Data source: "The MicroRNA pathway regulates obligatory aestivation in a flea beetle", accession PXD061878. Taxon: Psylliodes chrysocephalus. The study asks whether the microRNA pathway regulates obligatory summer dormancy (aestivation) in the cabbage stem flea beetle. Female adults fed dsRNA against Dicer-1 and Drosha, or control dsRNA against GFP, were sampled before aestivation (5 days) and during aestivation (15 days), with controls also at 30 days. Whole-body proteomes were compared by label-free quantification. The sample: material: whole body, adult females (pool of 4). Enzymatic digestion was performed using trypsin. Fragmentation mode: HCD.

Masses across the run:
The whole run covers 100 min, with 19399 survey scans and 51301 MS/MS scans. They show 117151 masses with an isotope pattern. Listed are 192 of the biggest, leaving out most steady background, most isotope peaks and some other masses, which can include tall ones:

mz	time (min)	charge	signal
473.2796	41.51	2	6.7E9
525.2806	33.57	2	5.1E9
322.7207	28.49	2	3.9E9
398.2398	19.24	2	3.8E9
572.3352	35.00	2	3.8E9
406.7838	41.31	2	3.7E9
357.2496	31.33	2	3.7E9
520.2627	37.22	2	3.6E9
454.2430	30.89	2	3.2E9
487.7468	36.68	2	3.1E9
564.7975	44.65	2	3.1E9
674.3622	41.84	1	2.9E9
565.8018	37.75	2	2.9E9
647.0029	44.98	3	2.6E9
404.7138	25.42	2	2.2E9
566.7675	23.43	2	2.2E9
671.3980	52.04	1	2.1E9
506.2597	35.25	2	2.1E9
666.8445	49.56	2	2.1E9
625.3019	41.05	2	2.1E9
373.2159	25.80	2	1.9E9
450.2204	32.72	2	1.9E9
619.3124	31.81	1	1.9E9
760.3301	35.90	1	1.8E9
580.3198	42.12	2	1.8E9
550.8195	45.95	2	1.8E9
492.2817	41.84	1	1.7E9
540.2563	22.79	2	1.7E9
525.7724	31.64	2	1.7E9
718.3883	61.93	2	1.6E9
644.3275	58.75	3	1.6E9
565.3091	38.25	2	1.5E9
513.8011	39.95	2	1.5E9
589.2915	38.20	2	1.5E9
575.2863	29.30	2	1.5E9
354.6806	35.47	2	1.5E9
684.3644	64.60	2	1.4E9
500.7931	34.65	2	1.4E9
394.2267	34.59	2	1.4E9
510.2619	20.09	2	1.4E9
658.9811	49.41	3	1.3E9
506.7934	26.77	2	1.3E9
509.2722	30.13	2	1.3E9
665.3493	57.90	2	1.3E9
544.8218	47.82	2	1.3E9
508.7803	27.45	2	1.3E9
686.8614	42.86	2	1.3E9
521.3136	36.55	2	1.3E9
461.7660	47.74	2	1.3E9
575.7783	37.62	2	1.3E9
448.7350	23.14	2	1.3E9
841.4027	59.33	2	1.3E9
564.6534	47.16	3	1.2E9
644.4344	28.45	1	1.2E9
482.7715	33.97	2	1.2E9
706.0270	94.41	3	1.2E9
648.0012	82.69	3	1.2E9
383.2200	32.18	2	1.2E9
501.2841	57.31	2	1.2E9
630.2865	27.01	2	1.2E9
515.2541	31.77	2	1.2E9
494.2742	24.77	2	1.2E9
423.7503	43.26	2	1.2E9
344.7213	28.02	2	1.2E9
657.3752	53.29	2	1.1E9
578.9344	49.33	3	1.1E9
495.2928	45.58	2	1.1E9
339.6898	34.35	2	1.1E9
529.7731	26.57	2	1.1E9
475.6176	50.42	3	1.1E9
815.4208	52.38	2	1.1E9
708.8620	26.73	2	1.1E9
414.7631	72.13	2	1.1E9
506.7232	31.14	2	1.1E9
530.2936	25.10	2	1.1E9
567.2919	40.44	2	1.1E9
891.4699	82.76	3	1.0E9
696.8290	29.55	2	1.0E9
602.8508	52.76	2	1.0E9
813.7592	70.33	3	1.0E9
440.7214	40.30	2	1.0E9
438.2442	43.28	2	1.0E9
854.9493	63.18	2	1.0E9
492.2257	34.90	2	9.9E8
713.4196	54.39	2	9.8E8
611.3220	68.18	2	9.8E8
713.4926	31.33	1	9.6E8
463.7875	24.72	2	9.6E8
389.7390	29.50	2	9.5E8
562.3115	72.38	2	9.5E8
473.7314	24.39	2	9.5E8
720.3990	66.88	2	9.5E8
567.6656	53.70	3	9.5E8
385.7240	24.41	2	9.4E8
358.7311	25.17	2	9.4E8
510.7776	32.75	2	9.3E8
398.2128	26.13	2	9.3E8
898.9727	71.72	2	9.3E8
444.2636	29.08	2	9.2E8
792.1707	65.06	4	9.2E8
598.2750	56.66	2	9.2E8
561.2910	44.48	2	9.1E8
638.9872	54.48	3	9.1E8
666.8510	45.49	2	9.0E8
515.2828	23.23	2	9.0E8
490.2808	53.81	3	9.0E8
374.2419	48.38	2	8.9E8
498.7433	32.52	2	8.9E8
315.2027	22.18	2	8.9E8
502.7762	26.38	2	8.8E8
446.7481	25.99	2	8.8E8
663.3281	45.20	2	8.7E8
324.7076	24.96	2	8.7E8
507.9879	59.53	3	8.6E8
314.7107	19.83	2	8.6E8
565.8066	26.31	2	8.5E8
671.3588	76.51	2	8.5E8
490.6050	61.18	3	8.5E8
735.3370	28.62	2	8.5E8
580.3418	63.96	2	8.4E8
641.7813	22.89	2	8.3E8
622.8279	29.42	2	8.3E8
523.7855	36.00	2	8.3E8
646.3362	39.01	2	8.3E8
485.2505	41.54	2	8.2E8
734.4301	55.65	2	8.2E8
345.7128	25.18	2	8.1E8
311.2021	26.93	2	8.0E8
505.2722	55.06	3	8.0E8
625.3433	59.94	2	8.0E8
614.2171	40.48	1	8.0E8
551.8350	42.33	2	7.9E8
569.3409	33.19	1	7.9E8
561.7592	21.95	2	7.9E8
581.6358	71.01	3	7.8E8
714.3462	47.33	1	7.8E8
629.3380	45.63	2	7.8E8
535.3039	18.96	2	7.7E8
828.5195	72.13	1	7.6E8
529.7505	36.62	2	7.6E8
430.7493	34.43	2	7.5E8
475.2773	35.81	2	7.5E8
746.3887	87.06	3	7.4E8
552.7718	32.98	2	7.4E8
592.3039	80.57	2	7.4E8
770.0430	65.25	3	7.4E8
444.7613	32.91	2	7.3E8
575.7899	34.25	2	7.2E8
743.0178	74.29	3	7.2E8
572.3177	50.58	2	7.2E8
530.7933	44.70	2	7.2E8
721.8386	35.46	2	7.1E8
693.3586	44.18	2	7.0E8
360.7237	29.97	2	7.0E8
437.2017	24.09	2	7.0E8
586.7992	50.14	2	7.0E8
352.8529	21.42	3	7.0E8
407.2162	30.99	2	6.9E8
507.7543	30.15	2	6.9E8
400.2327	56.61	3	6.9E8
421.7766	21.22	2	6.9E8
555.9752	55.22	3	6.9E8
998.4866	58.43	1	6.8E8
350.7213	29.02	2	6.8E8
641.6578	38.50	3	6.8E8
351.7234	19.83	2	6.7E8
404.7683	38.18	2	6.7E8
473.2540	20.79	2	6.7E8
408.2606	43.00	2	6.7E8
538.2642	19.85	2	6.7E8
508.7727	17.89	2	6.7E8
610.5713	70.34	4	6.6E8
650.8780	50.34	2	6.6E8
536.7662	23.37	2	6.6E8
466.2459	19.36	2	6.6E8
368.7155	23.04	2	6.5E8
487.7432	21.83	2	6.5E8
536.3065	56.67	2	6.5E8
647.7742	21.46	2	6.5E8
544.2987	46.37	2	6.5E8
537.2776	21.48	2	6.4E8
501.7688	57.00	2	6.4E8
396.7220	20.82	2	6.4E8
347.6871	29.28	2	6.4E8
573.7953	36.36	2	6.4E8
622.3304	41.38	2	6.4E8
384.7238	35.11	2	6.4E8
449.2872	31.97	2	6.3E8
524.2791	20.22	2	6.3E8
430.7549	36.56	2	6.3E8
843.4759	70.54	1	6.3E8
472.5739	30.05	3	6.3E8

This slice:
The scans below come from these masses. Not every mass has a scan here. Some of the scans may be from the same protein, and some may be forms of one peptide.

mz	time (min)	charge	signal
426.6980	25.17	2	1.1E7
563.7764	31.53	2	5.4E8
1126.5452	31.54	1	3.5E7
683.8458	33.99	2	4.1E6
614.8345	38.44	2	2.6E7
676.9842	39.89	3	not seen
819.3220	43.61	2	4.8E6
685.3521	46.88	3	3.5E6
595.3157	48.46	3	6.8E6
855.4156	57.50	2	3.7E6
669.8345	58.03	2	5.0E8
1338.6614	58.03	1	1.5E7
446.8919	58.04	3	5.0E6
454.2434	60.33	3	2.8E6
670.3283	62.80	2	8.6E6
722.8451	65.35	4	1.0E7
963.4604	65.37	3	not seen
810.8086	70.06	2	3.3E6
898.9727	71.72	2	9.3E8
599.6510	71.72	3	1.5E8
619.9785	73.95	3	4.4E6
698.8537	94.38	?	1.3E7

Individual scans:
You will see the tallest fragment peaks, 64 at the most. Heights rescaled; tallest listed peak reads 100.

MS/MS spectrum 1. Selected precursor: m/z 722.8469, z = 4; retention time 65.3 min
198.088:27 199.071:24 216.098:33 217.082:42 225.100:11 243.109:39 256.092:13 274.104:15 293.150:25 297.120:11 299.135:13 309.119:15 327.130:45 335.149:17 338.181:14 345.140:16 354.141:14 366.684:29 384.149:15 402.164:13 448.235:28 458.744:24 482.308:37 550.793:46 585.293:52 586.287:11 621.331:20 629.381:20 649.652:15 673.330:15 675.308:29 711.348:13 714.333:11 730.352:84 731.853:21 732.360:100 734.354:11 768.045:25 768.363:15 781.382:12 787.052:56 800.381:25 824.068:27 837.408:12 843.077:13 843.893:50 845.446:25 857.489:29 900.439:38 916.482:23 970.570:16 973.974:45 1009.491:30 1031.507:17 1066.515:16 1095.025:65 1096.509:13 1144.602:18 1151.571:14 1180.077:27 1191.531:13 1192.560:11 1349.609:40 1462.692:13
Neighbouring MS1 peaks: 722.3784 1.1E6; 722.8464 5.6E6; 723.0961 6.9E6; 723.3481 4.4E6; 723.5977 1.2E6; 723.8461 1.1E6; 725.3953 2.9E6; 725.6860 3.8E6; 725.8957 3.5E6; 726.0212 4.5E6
Peptide candidates: {"GASEGQGLGNAFLSHISAC(+57.02)DAIFHLC(+57.02)R": "secure"}
Source protein: Obg-like ATPase 1 (PSYICH_LOCUS1625, A0A9P0G7E7)
Assigned peaks: {"732.360": "y(5)", "730.352": "y(19)^3", "1095.025": "y(19)^2", "787.052": "y(21)^3", "585.293": "y(4)", "843.893": "y(14)^2", "973.974": "y(16)^2", "327.130": "b(4)-H2O", "217.082": "int SE", "1349.609": "y(11)", "243.109": "int GQG", "900.439": "y(15)^2", "216.098": "b(3)", "1009.491": "y(17)^2", "675.308": "y(11)^2", "366.684": "y(5)^2", "448.235": "y(3)", "1180.077": "y(21)^2", "198.088": "b(3)-H2O", "845.446": "y(6)", "800.381": "y(13)^2", "293.150": "y(4)^2", "768.045": "y(20)^3", "199.071": "int SE-H2O", "458.744": "y(7)^2", "916.482": "y(7)", "731.853": "y(12)^2", "1031.507": "y(8)", "335.149": "y(2)", "345.140": "b(4)", "1066.515": "y(18)^2", "274.104": "int SEG", "649.652": "y(16)^3", "384.149": "b(5)-H2O", "673.330": "y(17)^3", "1151.571": "y(20)^2", "338.181": "int LSH", "1462.692": "y(12)", "1191.531": "y(9)", "256.092": "int SEG-H2O", "402.164": "b(5)", "711.348": "y(18)^3", "225.100": "int SH"}

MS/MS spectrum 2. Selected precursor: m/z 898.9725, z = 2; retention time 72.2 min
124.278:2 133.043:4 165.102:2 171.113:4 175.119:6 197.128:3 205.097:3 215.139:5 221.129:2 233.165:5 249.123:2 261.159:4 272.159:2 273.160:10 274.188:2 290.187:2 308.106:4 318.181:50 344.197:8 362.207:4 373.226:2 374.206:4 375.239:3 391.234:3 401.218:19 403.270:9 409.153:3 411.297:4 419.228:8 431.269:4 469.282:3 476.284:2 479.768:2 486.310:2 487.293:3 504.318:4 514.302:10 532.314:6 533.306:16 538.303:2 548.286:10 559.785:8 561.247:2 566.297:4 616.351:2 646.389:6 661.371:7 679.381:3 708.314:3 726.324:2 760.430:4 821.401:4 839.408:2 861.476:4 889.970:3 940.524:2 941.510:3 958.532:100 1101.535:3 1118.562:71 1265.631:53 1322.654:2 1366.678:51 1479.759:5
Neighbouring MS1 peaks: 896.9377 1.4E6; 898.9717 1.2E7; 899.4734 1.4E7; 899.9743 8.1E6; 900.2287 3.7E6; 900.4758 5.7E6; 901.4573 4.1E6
Peptide candidates: {"LGFLTFC(+57.02)PTNLGTTVR": "secure"}
Source protein: arginine kinase (PSYICH_LOCUS4145, A0A9P0CNS8)
Assigned peaks: {"958.532": "y(9)", "1118.562": "y(10)", "1265.631": "y(11)", "1366.678": "y(12)", "318.181": "b(3)", "533.306": "y(5)", "514.302": "b(5)-H2O", "403.270": "a(4)", "419.228": "int GFLT", "559.785": "y(10)^2", "344.197": "int FLT-H2O", "661.371": "b(6)-H2O", "532.314": "b(5)", "175.119": "y(1)", "646.389": "y(6)", "1479.759": "y(13)", "233.165": "int FL-CO", "215.139": "int LT", "760.430": "y(7)", "861.476": "y(8)", "362.207": "int FLT", "133.043": "immonium C(cam)", "261.159": "int FL", "504.318": "a(5)", "821.401": "b(7)-H2O", "431.269": "b(4)", "171.113": "b(2)", "308.106": "int FC(+57.02)", "1101.535": "y(10)-NH3", "205.097": "int GF", "941.510": "y(9)-NH3", "375.239": "y(3)", "679.381": "b(6)", "889.970": "precursor-H2O^2", "197.128": "int LT-H2O", "409.153": "int TFC(+57.02)", "272.159": "int LGT", "221.129": "int TF-CO", "476.284": "y(4)", "940.524": "y(9)-H2O", "479.768": "y(9)^2", "249.123": "int TF", "290.187": "a(3)", "274.188": "y(2)", "839.408": "b(7)"}

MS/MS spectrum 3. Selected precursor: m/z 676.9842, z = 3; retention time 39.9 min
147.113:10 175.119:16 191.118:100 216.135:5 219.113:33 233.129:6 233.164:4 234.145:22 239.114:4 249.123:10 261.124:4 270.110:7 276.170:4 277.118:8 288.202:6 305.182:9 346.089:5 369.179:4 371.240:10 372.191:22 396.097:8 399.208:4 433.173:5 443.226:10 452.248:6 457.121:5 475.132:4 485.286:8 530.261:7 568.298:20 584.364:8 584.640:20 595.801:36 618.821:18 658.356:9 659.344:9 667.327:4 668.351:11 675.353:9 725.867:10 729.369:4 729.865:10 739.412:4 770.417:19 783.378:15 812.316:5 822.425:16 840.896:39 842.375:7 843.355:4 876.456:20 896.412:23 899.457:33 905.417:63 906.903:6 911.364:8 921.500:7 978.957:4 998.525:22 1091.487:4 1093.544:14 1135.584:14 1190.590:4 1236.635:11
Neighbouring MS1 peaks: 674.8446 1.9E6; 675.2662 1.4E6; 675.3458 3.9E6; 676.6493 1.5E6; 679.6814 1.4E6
Peptide candidates: {"AFEDDDVTHVEGEVNPVR picked at isotope +1": "secure"}
Source protein: Obg-like ATPase 1 (PSYICH_LOCUS1625, A0A9P0G7E7)
Assigned peaks: {"191.118": "a(2)", "905.417": "y(16)^2", "840.896": "y(15)^2", "219.113": "b(2)", "899.457": "y(8)", "896.412": "y(16)-H2O^2", "998.525": "y(9)", "568.298": "y(10)^2", "770.417": "y(7)", "618.821": "y(11)^2", "175.119": "y(1)", "783.378": "y(14)^2", "1135.584": "y(10)", "668.351": "y(12)^2", "1236.635": "y(11)", "371.240": "y(3)", "725.867": "y(13)^2", "249.123": "int FE-CO", "659.344": "y(12)-H2O^2", "485.286": "y(4)", "277.118": "int FE", "346.089": "int DDD", "239.114": "int TH", "475.132": "int EDDD", "978.957": "y(17)^2"}

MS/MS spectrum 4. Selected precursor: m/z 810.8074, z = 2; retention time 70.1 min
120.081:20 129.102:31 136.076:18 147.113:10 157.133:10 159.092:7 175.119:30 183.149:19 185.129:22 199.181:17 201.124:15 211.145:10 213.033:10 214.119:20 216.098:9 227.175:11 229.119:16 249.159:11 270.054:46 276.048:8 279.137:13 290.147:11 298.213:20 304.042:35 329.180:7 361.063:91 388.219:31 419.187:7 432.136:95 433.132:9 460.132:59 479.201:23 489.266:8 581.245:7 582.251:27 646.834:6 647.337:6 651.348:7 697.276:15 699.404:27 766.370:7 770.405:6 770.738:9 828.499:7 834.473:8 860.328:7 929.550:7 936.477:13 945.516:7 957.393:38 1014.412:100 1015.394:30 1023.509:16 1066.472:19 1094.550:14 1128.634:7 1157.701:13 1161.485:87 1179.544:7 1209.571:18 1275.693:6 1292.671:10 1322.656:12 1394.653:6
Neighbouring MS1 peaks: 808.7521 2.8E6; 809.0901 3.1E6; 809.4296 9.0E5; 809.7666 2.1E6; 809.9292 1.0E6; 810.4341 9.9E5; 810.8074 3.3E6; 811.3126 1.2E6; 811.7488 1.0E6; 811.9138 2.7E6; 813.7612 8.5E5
Peptide candidates: {"C(+39.99)C(+57.02)GVFGPYDYEDR": "probable"}
Source protein: Tetraspanin (PSYICH_LOCUS5818, A0A9P0G9U0)
Assigned peaks: {"1014.412": "y(8)", "432.136": "a(4)", "361.063": "b(3)", "1161.485": "y(9)", "460.132": "b(4)", "957.393": "y(7)", "304.042": "b(2)", "175.119": "y(1)", "582.251": "y(4)", "479.201": "y(7)^2", "120.081": "immonium F", "136.076": "immonium Y", "697.276": "y(5)", "290.147": "y(2)", "276.048": "a(2)", "419.187": "y(3)", "581.245": "y(9)^2"}

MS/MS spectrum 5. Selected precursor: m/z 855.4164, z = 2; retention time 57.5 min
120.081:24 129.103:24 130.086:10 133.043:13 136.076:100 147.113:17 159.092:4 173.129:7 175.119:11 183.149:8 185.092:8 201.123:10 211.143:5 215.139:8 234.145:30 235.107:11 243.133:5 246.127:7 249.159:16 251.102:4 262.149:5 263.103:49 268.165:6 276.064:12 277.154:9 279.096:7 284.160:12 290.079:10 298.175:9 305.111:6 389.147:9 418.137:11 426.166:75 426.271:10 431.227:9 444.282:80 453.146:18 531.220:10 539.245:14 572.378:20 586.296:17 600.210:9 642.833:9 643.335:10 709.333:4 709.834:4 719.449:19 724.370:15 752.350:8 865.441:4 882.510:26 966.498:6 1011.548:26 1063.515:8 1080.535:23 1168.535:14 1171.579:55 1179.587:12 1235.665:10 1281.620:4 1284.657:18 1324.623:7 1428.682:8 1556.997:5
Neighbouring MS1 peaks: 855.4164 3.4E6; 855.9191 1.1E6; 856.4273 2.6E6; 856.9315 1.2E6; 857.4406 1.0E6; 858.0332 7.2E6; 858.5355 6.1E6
Peptide candidates: {"FDYLC(+57.02)EYFKPLSK": "secure"}
Source protein: Obg-like ATPase 1 (PSYICH_LOCUS1625, A0A9P0G7E7)
Assigned peaks: {"136.076": "immonium Y", "444.282": "y(4)", "426.166": "b(3)", "1171.579": "y(9)", "263.103": "b(2)", "234.145": "y(2)", "882.510": "y(7)", "1011.548": "y(8)", "129.103": "y(1)-H2O", "120.081": "immonium F", "572.378": "y(5)", "719.449": "y(6)", "1284.657": "y(10)", "453.146": "int C(+57.02)EY", "586.296": "y(9)^2", "147.113": "y(1)", "249.159": "int YL-CO", "724.370": "y(11)^2", "539.245": "b(4)", "133.043": "immonium C(cam)", "235.107": "a(2)", "290.079": "int C(+57.02)E", "130.086": "y(1)-NH3", "643.335": "y(10)^2 13C", "201.123": "int LS", "426.271": "y(4)-H2O", "642.833": "y(10)^2", "600.210": "int C(+57.02)EYF", "277.154": "int YL", "298.175": "int PLS", "183.149": "int PL-CO", "173.129": "int LS-CO", "279.096": "int DY", "211.143": "int PL", "251.102": "int DY-CO"}

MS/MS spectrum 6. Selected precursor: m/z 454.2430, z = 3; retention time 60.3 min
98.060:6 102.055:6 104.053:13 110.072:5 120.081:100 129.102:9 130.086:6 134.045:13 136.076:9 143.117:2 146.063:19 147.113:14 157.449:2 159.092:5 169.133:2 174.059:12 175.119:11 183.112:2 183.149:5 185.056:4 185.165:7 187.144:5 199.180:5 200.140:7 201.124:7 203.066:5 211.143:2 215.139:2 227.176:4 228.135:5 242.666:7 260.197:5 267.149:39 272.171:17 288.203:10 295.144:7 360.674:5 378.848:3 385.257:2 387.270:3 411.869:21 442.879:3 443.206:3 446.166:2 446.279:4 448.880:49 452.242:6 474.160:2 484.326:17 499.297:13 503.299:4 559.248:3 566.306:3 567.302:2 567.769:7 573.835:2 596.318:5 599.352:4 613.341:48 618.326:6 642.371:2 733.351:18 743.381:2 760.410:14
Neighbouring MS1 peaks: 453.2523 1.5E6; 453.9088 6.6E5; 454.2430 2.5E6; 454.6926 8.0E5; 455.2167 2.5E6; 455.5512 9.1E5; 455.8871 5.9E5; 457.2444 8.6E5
Peptide candidates: {"LLEEFEDPVLR picked at isotope +1": "favoured"}
Source protein: Obg-like ATPase 1 (PSYICH_LOCUS1625, A0A9P0G7E7), if the peptide is right
Assigned peaks: {"120.081": "immonium F", "484.326": "y(4)", "175.119": "y(1)", "288.203": "y(2)", "242.666": "y(4)^2", "102.055": "immonium E", "199.180": "a(2)", "227.176": "b(2)", "599.352": "y(5)", "387.270": "y(3)"}

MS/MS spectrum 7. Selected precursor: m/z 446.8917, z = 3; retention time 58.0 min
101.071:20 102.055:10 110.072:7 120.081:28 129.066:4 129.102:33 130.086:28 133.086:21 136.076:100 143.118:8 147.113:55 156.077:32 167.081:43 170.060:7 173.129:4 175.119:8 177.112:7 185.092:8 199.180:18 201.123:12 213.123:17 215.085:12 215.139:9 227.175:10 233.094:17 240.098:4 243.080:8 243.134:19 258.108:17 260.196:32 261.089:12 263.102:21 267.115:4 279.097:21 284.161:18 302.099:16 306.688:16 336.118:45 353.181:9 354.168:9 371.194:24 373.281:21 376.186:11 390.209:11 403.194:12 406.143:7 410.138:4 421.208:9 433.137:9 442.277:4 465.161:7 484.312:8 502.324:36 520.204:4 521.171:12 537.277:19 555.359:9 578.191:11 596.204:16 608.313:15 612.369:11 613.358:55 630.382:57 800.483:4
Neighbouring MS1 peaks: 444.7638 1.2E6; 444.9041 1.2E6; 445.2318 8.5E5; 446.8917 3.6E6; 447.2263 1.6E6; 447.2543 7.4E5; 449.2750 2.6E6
Peptide candidates: {"EMYDGIQELIK": "secure"}
Source protein: arginine kinase (PSYICH_LOCUS4145, A0A9P0CNS8)
Assigned peaks: {"136.076": "immonium Y", "630.382": "y(5)", "147.113": "y(1)", "613.358": "y(5)-NH3", "336.118": "int YDG", "502.324": "y(4)", "129.102": "y(1)-H2O", "260.196": "y(2)", "130.086": "y(1)-NH3", "371.194": "int IQE", "279.097": "int YD", "373.281": "y(3)", "101.071": "immonium Q", "243.134": "int EL", "199.180": "int LI-CO", "258.108": "int QE", "233.094": "a(2)", "596.204": "b(5)", "306.688": "y(5)-H2O^2", "261.089": "b(2)", "521.171": "b(4)-H2O", "612.369": "y(5)-H2O", "578.191": "b(5)-H2O", "102.055": "a(1)", "227.175": "int LI", "215.139": "int EL-CO", "353.181": "int IQE-H2O", "484.312": "y(4)-H2O", "243.080": "b(2)-H2O", "406.143": "b(3)-H2O", "410.138": "int MYD", "800.483": "y(7)", "240.098": "int QE-H2O"}

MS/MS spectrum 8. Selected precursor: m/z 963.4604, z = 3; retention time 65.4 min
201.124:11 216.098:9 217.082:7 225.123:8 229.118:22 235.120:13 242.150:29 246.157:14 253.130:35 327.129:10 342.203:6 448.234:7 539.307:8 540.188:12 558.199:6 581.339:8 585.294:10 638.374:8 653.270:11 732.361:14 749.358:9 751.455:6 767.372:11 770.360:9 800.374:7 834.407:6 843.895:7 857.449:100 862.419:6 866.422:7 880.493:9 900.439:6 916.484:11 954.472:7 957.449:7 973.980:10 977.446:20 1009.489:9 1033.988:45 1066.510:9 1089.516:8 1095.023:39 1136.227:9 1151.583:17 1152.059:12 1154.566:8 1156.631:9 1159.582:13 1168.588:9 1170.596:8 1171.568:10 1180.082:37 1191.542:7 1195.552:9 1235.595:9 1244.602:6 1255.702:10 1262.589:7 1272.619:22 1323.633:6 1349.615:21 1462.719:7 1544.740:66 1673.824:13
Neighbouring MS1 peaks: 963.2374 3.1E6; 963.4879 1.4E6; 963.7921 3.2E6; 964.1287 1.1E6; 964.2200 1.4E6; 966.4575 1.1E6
The same neutral mass as scan 1, in a different charge state and at about the same time. Recurring here: that scan's y(14)^2, y(15)^2, y(16)^2, y(17)^2, y(18)^2, y(19)^2, y(20)^2 and y(21)^2.
Peptide candidates: {"GASEGQGLGNAFLSHISAC(+57.02)DAIFHLC(+57.02)R": "secure"}
Source protein: Obg-like ATPase 1 (PSYICH_LOCUS1625, A0A9P0G7E7)
Assigned peaks: {"1095.023": "y(19)^2", "1180.082": "y(21)^2", "1272.619": "y(23)^2", "1349.615": "y(11)", "1151.583": "y(20)^2", "732.361": "y(5)", "916.484": "y(7)", "327.129": "b(4)-H2O", "585.294": "y(4)", "1171.568": "y(21)-NH3^2", "973.980": "y(16)^2", "1235.595": "y(22)-NH3^2", "1066.510": "y(18)^2", "216.098": "b(3)", "1009.489": "y(17)^2", "1089.516": "b(12)", "1191.542": "y(9)", "1462.719": "y(12)", "448.234": "y(3)", "1262.589": "y(10)", "800.374": "y(13)^2", "843.895": "y(14)^2", "957.449": "precursor-H2O^3", "900.439": "y(15)^2"}

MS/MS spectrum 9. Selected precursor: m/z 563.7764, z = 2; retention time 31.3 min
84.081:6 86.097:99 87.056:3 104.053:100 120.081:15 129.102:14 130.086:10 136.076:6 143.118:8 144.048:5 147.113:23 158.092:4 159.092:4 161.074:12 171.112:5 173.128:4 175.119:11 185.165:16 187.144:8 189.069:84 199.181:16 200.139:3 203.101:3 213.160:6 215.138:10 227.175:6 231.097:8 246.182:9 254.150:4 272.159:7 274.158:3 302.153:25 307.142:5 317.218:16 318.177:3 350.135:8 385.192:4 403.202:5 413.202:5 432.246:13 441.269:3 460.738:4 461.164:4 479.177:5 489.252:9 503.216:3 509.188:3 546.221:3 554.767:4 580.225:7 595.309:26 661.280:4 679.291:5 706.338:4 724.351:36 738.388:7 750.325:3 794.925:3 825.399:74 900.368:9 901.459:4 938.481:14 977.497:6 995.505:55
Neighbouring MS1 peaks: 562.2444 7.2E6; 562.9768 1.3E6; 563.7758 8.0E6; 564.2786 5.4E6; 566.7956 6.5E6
Peptide candidates: {"MGLTEYDAVK": "secure"}
Source protein: arginine kinase (PSYICH_LOCUS4145, A0A9P0CNS8)
Assigned peaks: {"104.053": "immonium M", "86.097": "immonium L/I", "189.069": "b(2)", "825.399": "y(7)", "995.505": "y(9)", "724.351": "y(6)", "595.309": "y(5)", "302.153": "b(3)", "147.113": "y(1)", "317.218": "y(3)", "938.481": "y(8)", "129.102": "y(1)-H2O", "432.246": "y(4)", "161.074": "a(2)", "215.138": "int LT", "130.086": "y(1)-NH3", "246.182": "y(2)", "489.252": "y(9)-H2O^2", "143.118": "int GL-CO", "187.144": "int LT-CO", "231.097": "int TE", "350.135": "int YDA", "272.159": "int GLT", "84.081": "immonium K-NH3", "136.076": "immonium Y", "977.497": "y(9)-H2O", "171.112": "int GL", "479.177": "int EYDA", "403.202": "b(4)", "413.202": "y(7)^2", "254.150": "int GLT-H2O", "554.767": "precursor-H2O^2", "706.338": "y(6)-H2O", "385.192": "b(4)-H2O", "460.738": "y(8)-H2O^2", "509.188": "int TEYD", "274.158": "a(3)", "203.101": "int TE-CO"}

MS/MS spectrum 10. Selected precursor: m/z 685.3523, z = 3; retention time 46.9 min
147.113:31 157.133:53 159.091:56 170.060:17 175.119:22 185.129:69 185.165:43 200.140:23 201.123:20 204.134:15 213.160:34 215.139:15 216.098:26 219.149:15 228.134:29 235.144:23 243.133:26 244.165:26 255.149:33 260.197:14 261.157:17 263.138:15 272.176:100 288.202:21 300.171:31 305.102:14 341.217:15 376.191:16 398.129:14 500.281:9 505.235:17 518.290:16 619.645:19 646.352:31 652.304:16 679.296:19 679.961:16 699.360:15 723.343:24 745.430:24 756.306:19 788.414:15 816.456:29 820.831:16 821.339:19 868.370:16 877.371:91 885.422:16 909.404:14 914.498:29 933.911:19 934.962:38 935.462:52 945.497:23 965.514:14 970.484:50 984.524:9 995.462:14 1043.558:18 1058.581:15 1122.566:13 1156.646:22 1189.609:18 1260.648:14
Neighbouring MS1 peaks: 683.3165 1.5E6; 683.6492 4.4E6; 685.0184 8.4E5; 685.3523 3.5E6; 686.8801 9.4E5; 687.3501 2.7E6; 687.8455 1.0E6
Peptide candidates: {"IAVEDQHAMLEAVQNSGLK picked at isotope +1": "secure"}
Source protein: NAD(P)-binding domain-containing protein (PSYICH_LOCUS11866, A0A9P0GK81)
Assigned peaks: {"185.129": "b(2)", "157.133": "a(2)", "935.462": "y(17)^2 13C", "970.484": "y(18)^2", "934.962": "y(17)^2", "646.352": "y(6)", "147.113": "y(1)", "816.456": "y(8)", "745.430": "y(7)", "945.497": "y(9)", "1189.609": "y(11)", "885.422": "y(16)^2", "518.290": "y(5)", "1058.581": "y(10)", "699.360": "y(13)^2", "995.462": "b(9)", "1260.648": "y(12)", "260.197": "y(2)", "500.281": "y(5)-H2O"}

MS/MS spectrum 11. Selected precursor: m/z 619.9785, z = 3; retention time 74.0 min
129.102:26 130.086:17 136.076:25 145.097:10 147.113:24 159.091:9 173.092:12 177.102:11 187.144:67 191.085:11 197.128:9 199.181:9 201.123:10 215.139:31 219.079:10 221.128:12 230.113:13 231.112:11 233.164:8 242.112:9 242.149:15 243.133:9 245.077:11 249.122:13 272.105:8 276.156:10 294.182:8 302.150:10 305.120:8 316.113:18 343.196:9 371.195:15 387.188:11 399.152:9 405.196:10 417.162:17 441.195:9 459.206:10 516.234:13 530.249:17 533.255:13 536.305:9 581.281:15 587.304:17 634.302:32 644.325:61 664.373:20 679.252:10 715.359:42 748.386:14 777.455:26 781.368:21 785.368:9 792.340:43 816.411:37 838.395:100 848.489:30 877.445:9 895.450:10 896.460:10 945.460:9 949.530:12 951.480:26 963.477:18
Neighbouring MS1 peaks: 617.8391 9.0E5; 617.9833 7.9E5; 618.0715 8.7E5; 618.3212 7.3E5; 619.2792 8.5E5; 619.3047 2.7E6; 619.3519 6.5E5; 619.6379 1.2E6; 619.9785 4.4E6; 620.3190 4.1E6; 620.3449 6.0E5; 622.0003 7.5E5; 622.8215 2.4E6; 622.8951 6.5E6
Peptide candidates: {"TLQLEYFFTAGPDEVK": "secure"}
Source protein: Obg-like ATPase 1 (PSYICH_LOCUS1625, A0A9P0G7E7)
Assigned peaks: {"187.144": "a(2)", "644.325": "y(6)", "715.359": "y(7)", "816.411": "y(8)", "215.139": "b(2)", "129.102": "y(1)-H2O", "136.076": "immonium Y", "147.113": "y(1)", "963.477": "y(9)", "587.304": "y(5)", "130.086": "y(1)-NH3", "748.386": "b(6)", "230.113": "int TAG", "896.460": "b(7) 13C", "895.450": "b(7)", "197.128": "b(2)-H2O", "399.152": "int GPDE", "945.460": "y(9)-H2O", "343.196": "b(3)", "441.195": "int PDEV", "877.445": "b(7)-H2O"}
Another precursor seems to contribute: MSATFIGNSTAIQELFK, 3+, precursor 619.99. Ions: b(2) 219.079, y(2) 294.182, y(4) 536.305, y(6) 777.455, y(7) 848.489, y(8) 949.530

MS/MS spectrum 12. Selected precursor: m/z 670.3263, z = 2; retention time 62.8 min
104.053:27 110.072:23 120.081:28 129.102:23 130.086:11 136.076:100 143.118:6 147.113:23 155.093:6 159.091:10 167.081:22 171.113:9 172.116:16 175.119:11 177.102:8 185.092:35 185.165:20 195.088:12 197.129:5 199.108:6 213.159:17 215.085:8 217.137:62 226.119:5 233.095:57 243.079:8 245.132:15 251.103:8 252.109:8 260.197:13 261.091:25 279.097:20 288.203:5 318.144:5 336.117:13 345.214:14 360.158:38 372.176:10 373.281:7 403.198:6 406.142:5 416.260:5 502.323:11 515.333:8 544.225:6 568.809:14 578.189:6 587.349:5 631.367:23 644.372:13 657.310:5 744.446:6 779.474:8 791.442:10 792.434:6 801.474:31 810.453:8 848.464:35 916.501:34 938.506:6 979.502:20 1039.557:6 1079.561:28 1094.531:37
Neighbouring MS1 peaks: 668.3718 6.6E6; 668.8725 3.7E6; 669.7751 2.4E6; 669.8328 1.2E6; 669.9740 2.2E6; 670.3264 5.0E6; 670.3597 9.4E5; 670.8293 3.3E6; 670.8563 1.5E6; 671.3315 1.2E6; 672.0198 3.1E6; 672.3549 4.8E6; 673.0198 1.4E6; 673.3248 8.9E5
Compared with scan 7, the neutral mass is about 0.98 Da heavier. Recurring here: that scan's b(2), y(1), y(2), y(3) and y(4). Moved by the same mass: that scan's y(5) to 631.367, y(7) to 801.474.
Peptide candidates: {"EMYDGIQ(+0.98)ELIK": "secure"}
Source protein: arginine kinase (PSYICH_LOCUS4145, A0A9P0CNS8)
Assigned peaks: {"136.076": "immonium Y", "233.095": "a(2)", "916.501": "y(8)", "801.474": "y(7)", "1079.561": "y(9)", "104.053": "immonium M", "261.091": "b(2)", "129.102": "y(1)-H2O", "147.113": "y(1)", "631.367": "y(5)", "336.117": "int YDG", "260.197": "y(2)", "130.086": "y(1)-NH3", "502.323": "y(4)", "372.176": "int IQ(+0.98)E", "243.079": "b(2)-H2O", "373.281": "y(3)", "744.446": "y(6)", "578.189": "b(5)-H2O", "406.142": "b(3)-H2O"}

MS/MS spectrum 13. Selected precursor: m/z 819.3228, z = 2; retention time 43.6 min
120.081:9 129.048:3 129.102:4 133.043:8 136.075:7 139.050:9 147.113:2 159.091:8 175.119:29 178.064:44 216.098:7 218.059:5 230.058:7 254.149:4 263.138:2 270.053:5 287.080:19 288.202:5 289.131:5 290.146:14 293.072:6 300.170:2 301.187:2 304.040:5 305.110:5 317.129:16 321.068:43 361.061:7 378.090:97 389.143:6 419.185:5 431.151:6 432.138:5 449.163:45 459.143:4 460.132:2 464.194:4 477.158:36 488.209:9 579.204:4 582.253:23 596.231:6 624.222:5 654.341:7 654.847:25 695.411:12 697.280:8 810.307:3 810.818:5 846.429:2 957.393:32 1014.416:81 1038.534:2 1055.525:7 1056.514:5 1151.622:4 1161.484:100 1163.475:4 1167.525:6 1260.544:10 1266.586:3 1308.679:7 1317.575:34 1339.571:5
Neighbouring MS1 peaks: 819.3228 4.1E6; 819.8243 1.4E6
Relative to scan 4, this peptide measures about 17.03 Da heavier. Recurring here: that scan's y(1), y(2), y(3), y(4), y(5), y(7), y(8) and y(9). Shifted by that mass: that scan's b(2) to 321.068, b(3) to 378.090, b(4) to 477.158.
Peptide candidates: {"C(+57.02)C(+57.02)GVFGPYDYEDR": "secure"}
Source protein: Tetraspanin (PSYICH_LOCUS5818, A0A9P0G9U0)
Assigned peaks: {"1161.484": "y(9)", "378.090": "b(3)", "1014.416": "y(8)", "449.163": "a(4)", "321.068": "b(2)", "477.158": "b(4)", "1317.575": "y(11)", "957.393": "y(7)", "175.119": "y(1)", "582.253": "y(4)", "317.129": "int C(+57.02)GV", "290.146": "y(2)", "1260.544": "y(10)", "120.081": "immonium F", "133.043": "a(1)", "697.280": "y(5)", "136.075": "immonium Y", "293.072": "a(2)", "596.231": "a(5)", "624.222": "b(5)", "419.185": "y(3)", "218.059": "int C(+57.02)G", "464.194": "int C(+57.02)GVF", "459.143": "b(4)-H2O"}

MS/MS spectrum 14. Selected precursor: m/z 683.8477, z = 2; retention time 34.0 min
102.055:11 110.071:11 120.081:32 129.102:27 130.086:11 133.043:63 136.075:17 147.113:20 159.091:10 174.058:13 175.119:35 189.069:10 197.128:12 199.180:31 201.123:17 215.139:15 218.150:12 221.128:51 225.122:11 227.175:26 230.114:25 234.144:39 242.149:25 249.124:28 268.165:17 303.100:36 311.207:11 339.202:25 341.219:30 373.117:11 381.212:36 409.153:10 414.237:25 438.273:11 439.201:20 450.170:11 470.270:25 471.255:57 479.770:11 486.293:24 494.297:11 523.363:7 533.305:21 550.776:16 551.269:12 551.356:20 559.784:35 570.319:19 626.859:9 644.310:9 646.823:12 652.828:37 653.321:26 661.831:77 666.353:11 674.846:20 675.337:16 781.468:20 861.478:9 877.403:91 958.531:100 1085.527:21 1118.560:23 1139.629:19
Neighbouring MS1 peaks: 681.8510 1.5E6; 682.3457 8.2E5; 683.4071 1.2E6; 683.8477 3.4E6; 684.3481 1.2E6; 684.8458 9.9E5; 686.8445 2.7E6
Compared with scan 2, the neutral mass is about 430.25 Da lighter. Shared peaks include that scan's y(1), y(5), y(8), y(9), y(9)^2, y(10) and y(10)^2. Shifted by that mass: scan 2's b(7) to 409.153 (b(3) here).
Peptide candidates: {"TFC(+57.02)PTNLGTTVR": "uncertain"}
Source protein: arginine kinase (PSYICH_LOCUS4145, A0A9P0CNS8), if the peptide is right
Assigned peaks: {"958.531": "y(9)", "133.043": "immonium C(cam)", "471.255": "y(9)-NH3^2", "221.128": "a(2)", "559.784": "y(10)^2", "175.119": "y(1)", "120.081": "immonium F", "249.124": "b(2)", "1118.560": "y(10)", "533.305": "y(5)", "550.776": "y(10)-H2O^2", "551.269": "y(10)-NH3^2", "479.770": "y(9)^2", "409.153": "b(3)", "861.478": "y(8)"}

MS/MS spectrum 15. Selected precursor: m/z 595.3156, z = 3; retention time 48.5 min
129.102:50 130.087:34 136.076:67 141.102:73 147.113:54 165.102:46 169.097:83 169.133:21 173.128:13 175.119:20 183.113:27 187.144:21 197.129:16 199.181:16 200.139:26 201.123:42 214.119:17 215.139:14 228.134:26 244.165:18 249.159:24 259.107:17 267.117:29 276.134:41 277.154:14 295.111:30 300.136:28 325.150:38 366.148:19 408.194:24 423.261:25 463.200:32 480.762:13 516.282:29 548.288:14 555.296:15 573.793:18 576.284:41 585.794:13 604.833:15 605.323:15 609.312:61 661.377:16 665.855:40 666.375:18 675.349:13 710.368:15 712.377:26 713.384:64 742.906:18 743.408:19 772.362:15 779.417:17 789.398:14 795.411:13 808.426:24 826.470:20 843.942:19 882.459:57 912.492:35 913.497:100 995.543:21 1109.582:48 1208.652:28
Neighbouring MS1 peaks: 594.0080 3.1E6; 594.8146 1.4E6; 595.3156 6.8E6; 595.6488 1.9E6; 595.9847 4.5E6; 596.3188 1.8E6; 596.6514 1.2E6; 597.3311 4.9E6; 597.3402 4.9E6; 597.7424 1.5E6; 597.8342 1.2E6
Peptide candidates: {"PAMYLVNLSEKDYIK": "secure"}
Source protein: Obg-like ATPase 1 (PSYICH_LOCUS1625, A0A9P0G7E7)
Assigned peaks: {"169.097": "b(2)", "141.102": "a(2)", "136.076": "immonium Y", "882.459": "y(7)", "147.113": "y(1)", "129.102": "y(1)-H2O", "1109.582": "y(9)", "201.123": "int LS", "576.284": "b(5)", "130.087": "y(1)-NH3", "463.200": "b(4)", "295.111": "int MY", "267.117": "int MY-CO", "300.136": "b(3)", "1208.652": "y(10)", "183.113": "int LS-H2O", "228.134": "int NL", "200.139": "int NL-CO", "423.261": "y(3)", "249.159": "int YL-CO", "408.194": "int MYL", "808.426": "y(13)^2", "995.543": "y(8)", "743.408": "y(12)^2 13C", "843.942": "y(14)^2", "366.148": "int AMY", "666.375": "y(5)", "742.906": "y(12)^2", "214.119": "int VN", "661.377": "y(11)^2", "555.296": "y(9)^2", "604.833": "y(10)^2", "772.362": "b(7)-NH3", "277.154": "int YL", "789.398": "b(7)", "548.288": "a(5)", "675.349": "b(6)", "173.128": "int LS-CO"}

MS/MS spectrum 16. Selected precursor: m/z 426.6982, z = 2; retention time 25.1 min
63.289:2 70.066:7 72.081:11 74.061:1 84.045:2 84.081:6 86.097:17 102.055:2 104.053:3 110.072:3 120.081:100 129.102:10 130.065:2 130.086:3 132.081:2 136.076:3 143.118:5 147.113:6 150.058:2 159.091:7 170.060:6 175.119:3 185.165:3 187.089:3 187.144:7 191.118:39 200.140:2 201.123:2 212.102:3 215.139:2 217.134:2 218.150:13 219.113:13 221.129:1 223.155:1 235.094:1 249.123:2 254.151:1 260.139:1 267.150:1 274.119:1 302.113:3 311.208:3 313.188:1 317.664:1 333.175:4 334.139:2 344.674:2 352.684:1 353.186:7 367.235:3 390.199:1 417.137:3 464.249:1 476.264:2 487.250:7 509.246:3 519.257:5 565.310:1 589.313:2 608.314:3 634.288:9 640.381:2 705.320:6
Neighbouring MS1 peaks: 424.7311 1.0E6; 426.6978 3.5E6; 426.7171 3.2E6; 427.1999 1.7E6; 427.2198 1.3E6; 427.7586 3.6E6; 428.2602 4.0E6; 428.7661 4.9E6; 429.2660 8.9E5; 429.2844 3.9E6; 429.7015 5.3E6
Peptide candidates: {"FADWDAK": "secure"}
Source protein: Obg-like ATPase 1 (PSYICH_LOCUS1625, A0A9P0G7E7)
Assigned peaks: {"120.081": "immonium F", "191.118": "a(2)", "219.113": "b(2)", "218.150": "y(2)", "129.102": "y(1)-H2O", "634.288": "y(5)", "159.091": "immonium W", "705.320": "y(6)", "84.081": "immonium K-NH3", "147.113": "y(1)", "519.257": "y(4)", "333.175": "y(3)", "130.086": "y(1)-NH3", "302.113": "int DW", "417.137": "int DWD", "334.139": "b(3)", "200.140": "y(2)-H2O", "201.123": "y(2)-NH3", "274.119": "int DW-CO"}

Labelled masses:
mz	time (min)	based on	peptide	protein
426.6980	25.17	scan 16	FADWDAK	Obg-like ATPase 1 (A0A9P0G7E7)
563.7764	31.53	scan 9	MGLTEYDAVK	arginine kinase (A0A9P0CNS8)
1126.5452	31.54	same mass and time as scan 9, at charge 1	MGLTEYDAVK	arginine kinase (A0A9P0CNS8)
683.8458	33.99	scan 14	TFC(+57.02)PTNLGTTVR (uncertain)	arginine kinase (A0A9P0CNS8), if the peptide is right
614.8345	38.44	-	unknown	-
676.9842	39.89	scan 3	AFEDDDVTHVEGEVNPVR picked at isotope +1	Obg-like ATPase 1 (A0A9P0G7E7)
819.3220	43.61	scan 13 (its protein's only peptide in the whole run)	C(+57.02)C(+57.02)GVFGPYDYEDR	Tetraspanin (A0A9P0G9U0) (rests on one peptide)
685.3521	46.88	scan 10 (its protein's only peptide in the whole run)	IAVEDQHAMLEAVQNSGLK picked at isotope +1	NAD(P)-binding domain-containing protein (A0A9P0GK81) (rests on one peptide)
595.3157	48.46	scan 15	PAMYLVNLSEKDYIK	Obg-like ATPase 1 (A0A9P0G7E7)
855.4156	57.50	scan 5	FDYLC(+57.02)EYFKPLSK	Obg-like ATPase 1 (A0A9P0G7E7)
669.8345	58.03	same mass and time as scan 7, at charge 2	EMYDGIQELIK	arginine kinase (A0A9P0CNS8)
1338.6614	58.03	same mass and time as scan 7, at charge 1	EMYDGIQELIK	arginine kinase (A0A9P0CNS8)
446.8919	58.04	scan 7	EMYDGIQELIK	arginine kinase (A0A9P0CNS8)
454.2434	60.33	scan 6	LLEEFEDPVLR picked at isotope +1 (uncertain)	Obg-like ATPase 1 (A0A9P0G7E7), if the peptide is right
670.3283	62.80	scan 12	EMYDGIQ(+0.98)ELIK	arginine kinase (A0A9P0CNS8)
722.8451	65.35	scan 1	GASEGQGLGNAFLSHISAC(+57.02)DAIFHLC(+57.02)R	Obg-like ATPase 1 (A0A9P0G7E7)
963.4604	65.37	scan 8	GASEGQGLGNAFLSHISAC(+57.02)DAIFHLC(+57.02)R	Obg-like ATPase 1 (A0A9P0G7E7)
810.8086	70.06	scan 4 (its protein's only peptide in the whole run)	C(+39.99)C(+57.02)GVFGPYDYEDR	Tetraspanin (A0A9P0G9U0) (rests on one peptide)
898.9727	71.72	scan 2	LGFLTFC(+57.02)PTNLGTTVR	arginine kinase (A0A9P0CNS8)
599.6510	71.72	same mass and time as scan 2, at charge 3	LGFLTFC(+57.02)PTNLGTTVR	arginine kinase (A0A9P0CNS8)
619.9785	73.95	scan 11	TLQLEYFFTAGPDEVK	Obg-like ATPase 1 (A0A9P0G7E7)
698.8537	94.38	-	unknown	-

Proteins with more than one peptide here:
- Scans 1, 3, 5, 8, 11, 15 and 16: 6 peptides of Obg-like ATPase 1 (PSYICH_LOCUS1625, A0A9P0G7E7). These scans cover residues 70-82, 98-142, 201-207, 222-236 and 302-317 of its 398 residues. Scan 6 may belong here too.
- Scans 2, 7, 9 and 12: 3 peptides of arginine kinase (PSYICH_LOCUS4145, A0A9P0CNS8). These scans cover residues 265-280 and 331-351 of its 356 residues. Scan 14 may belong here too.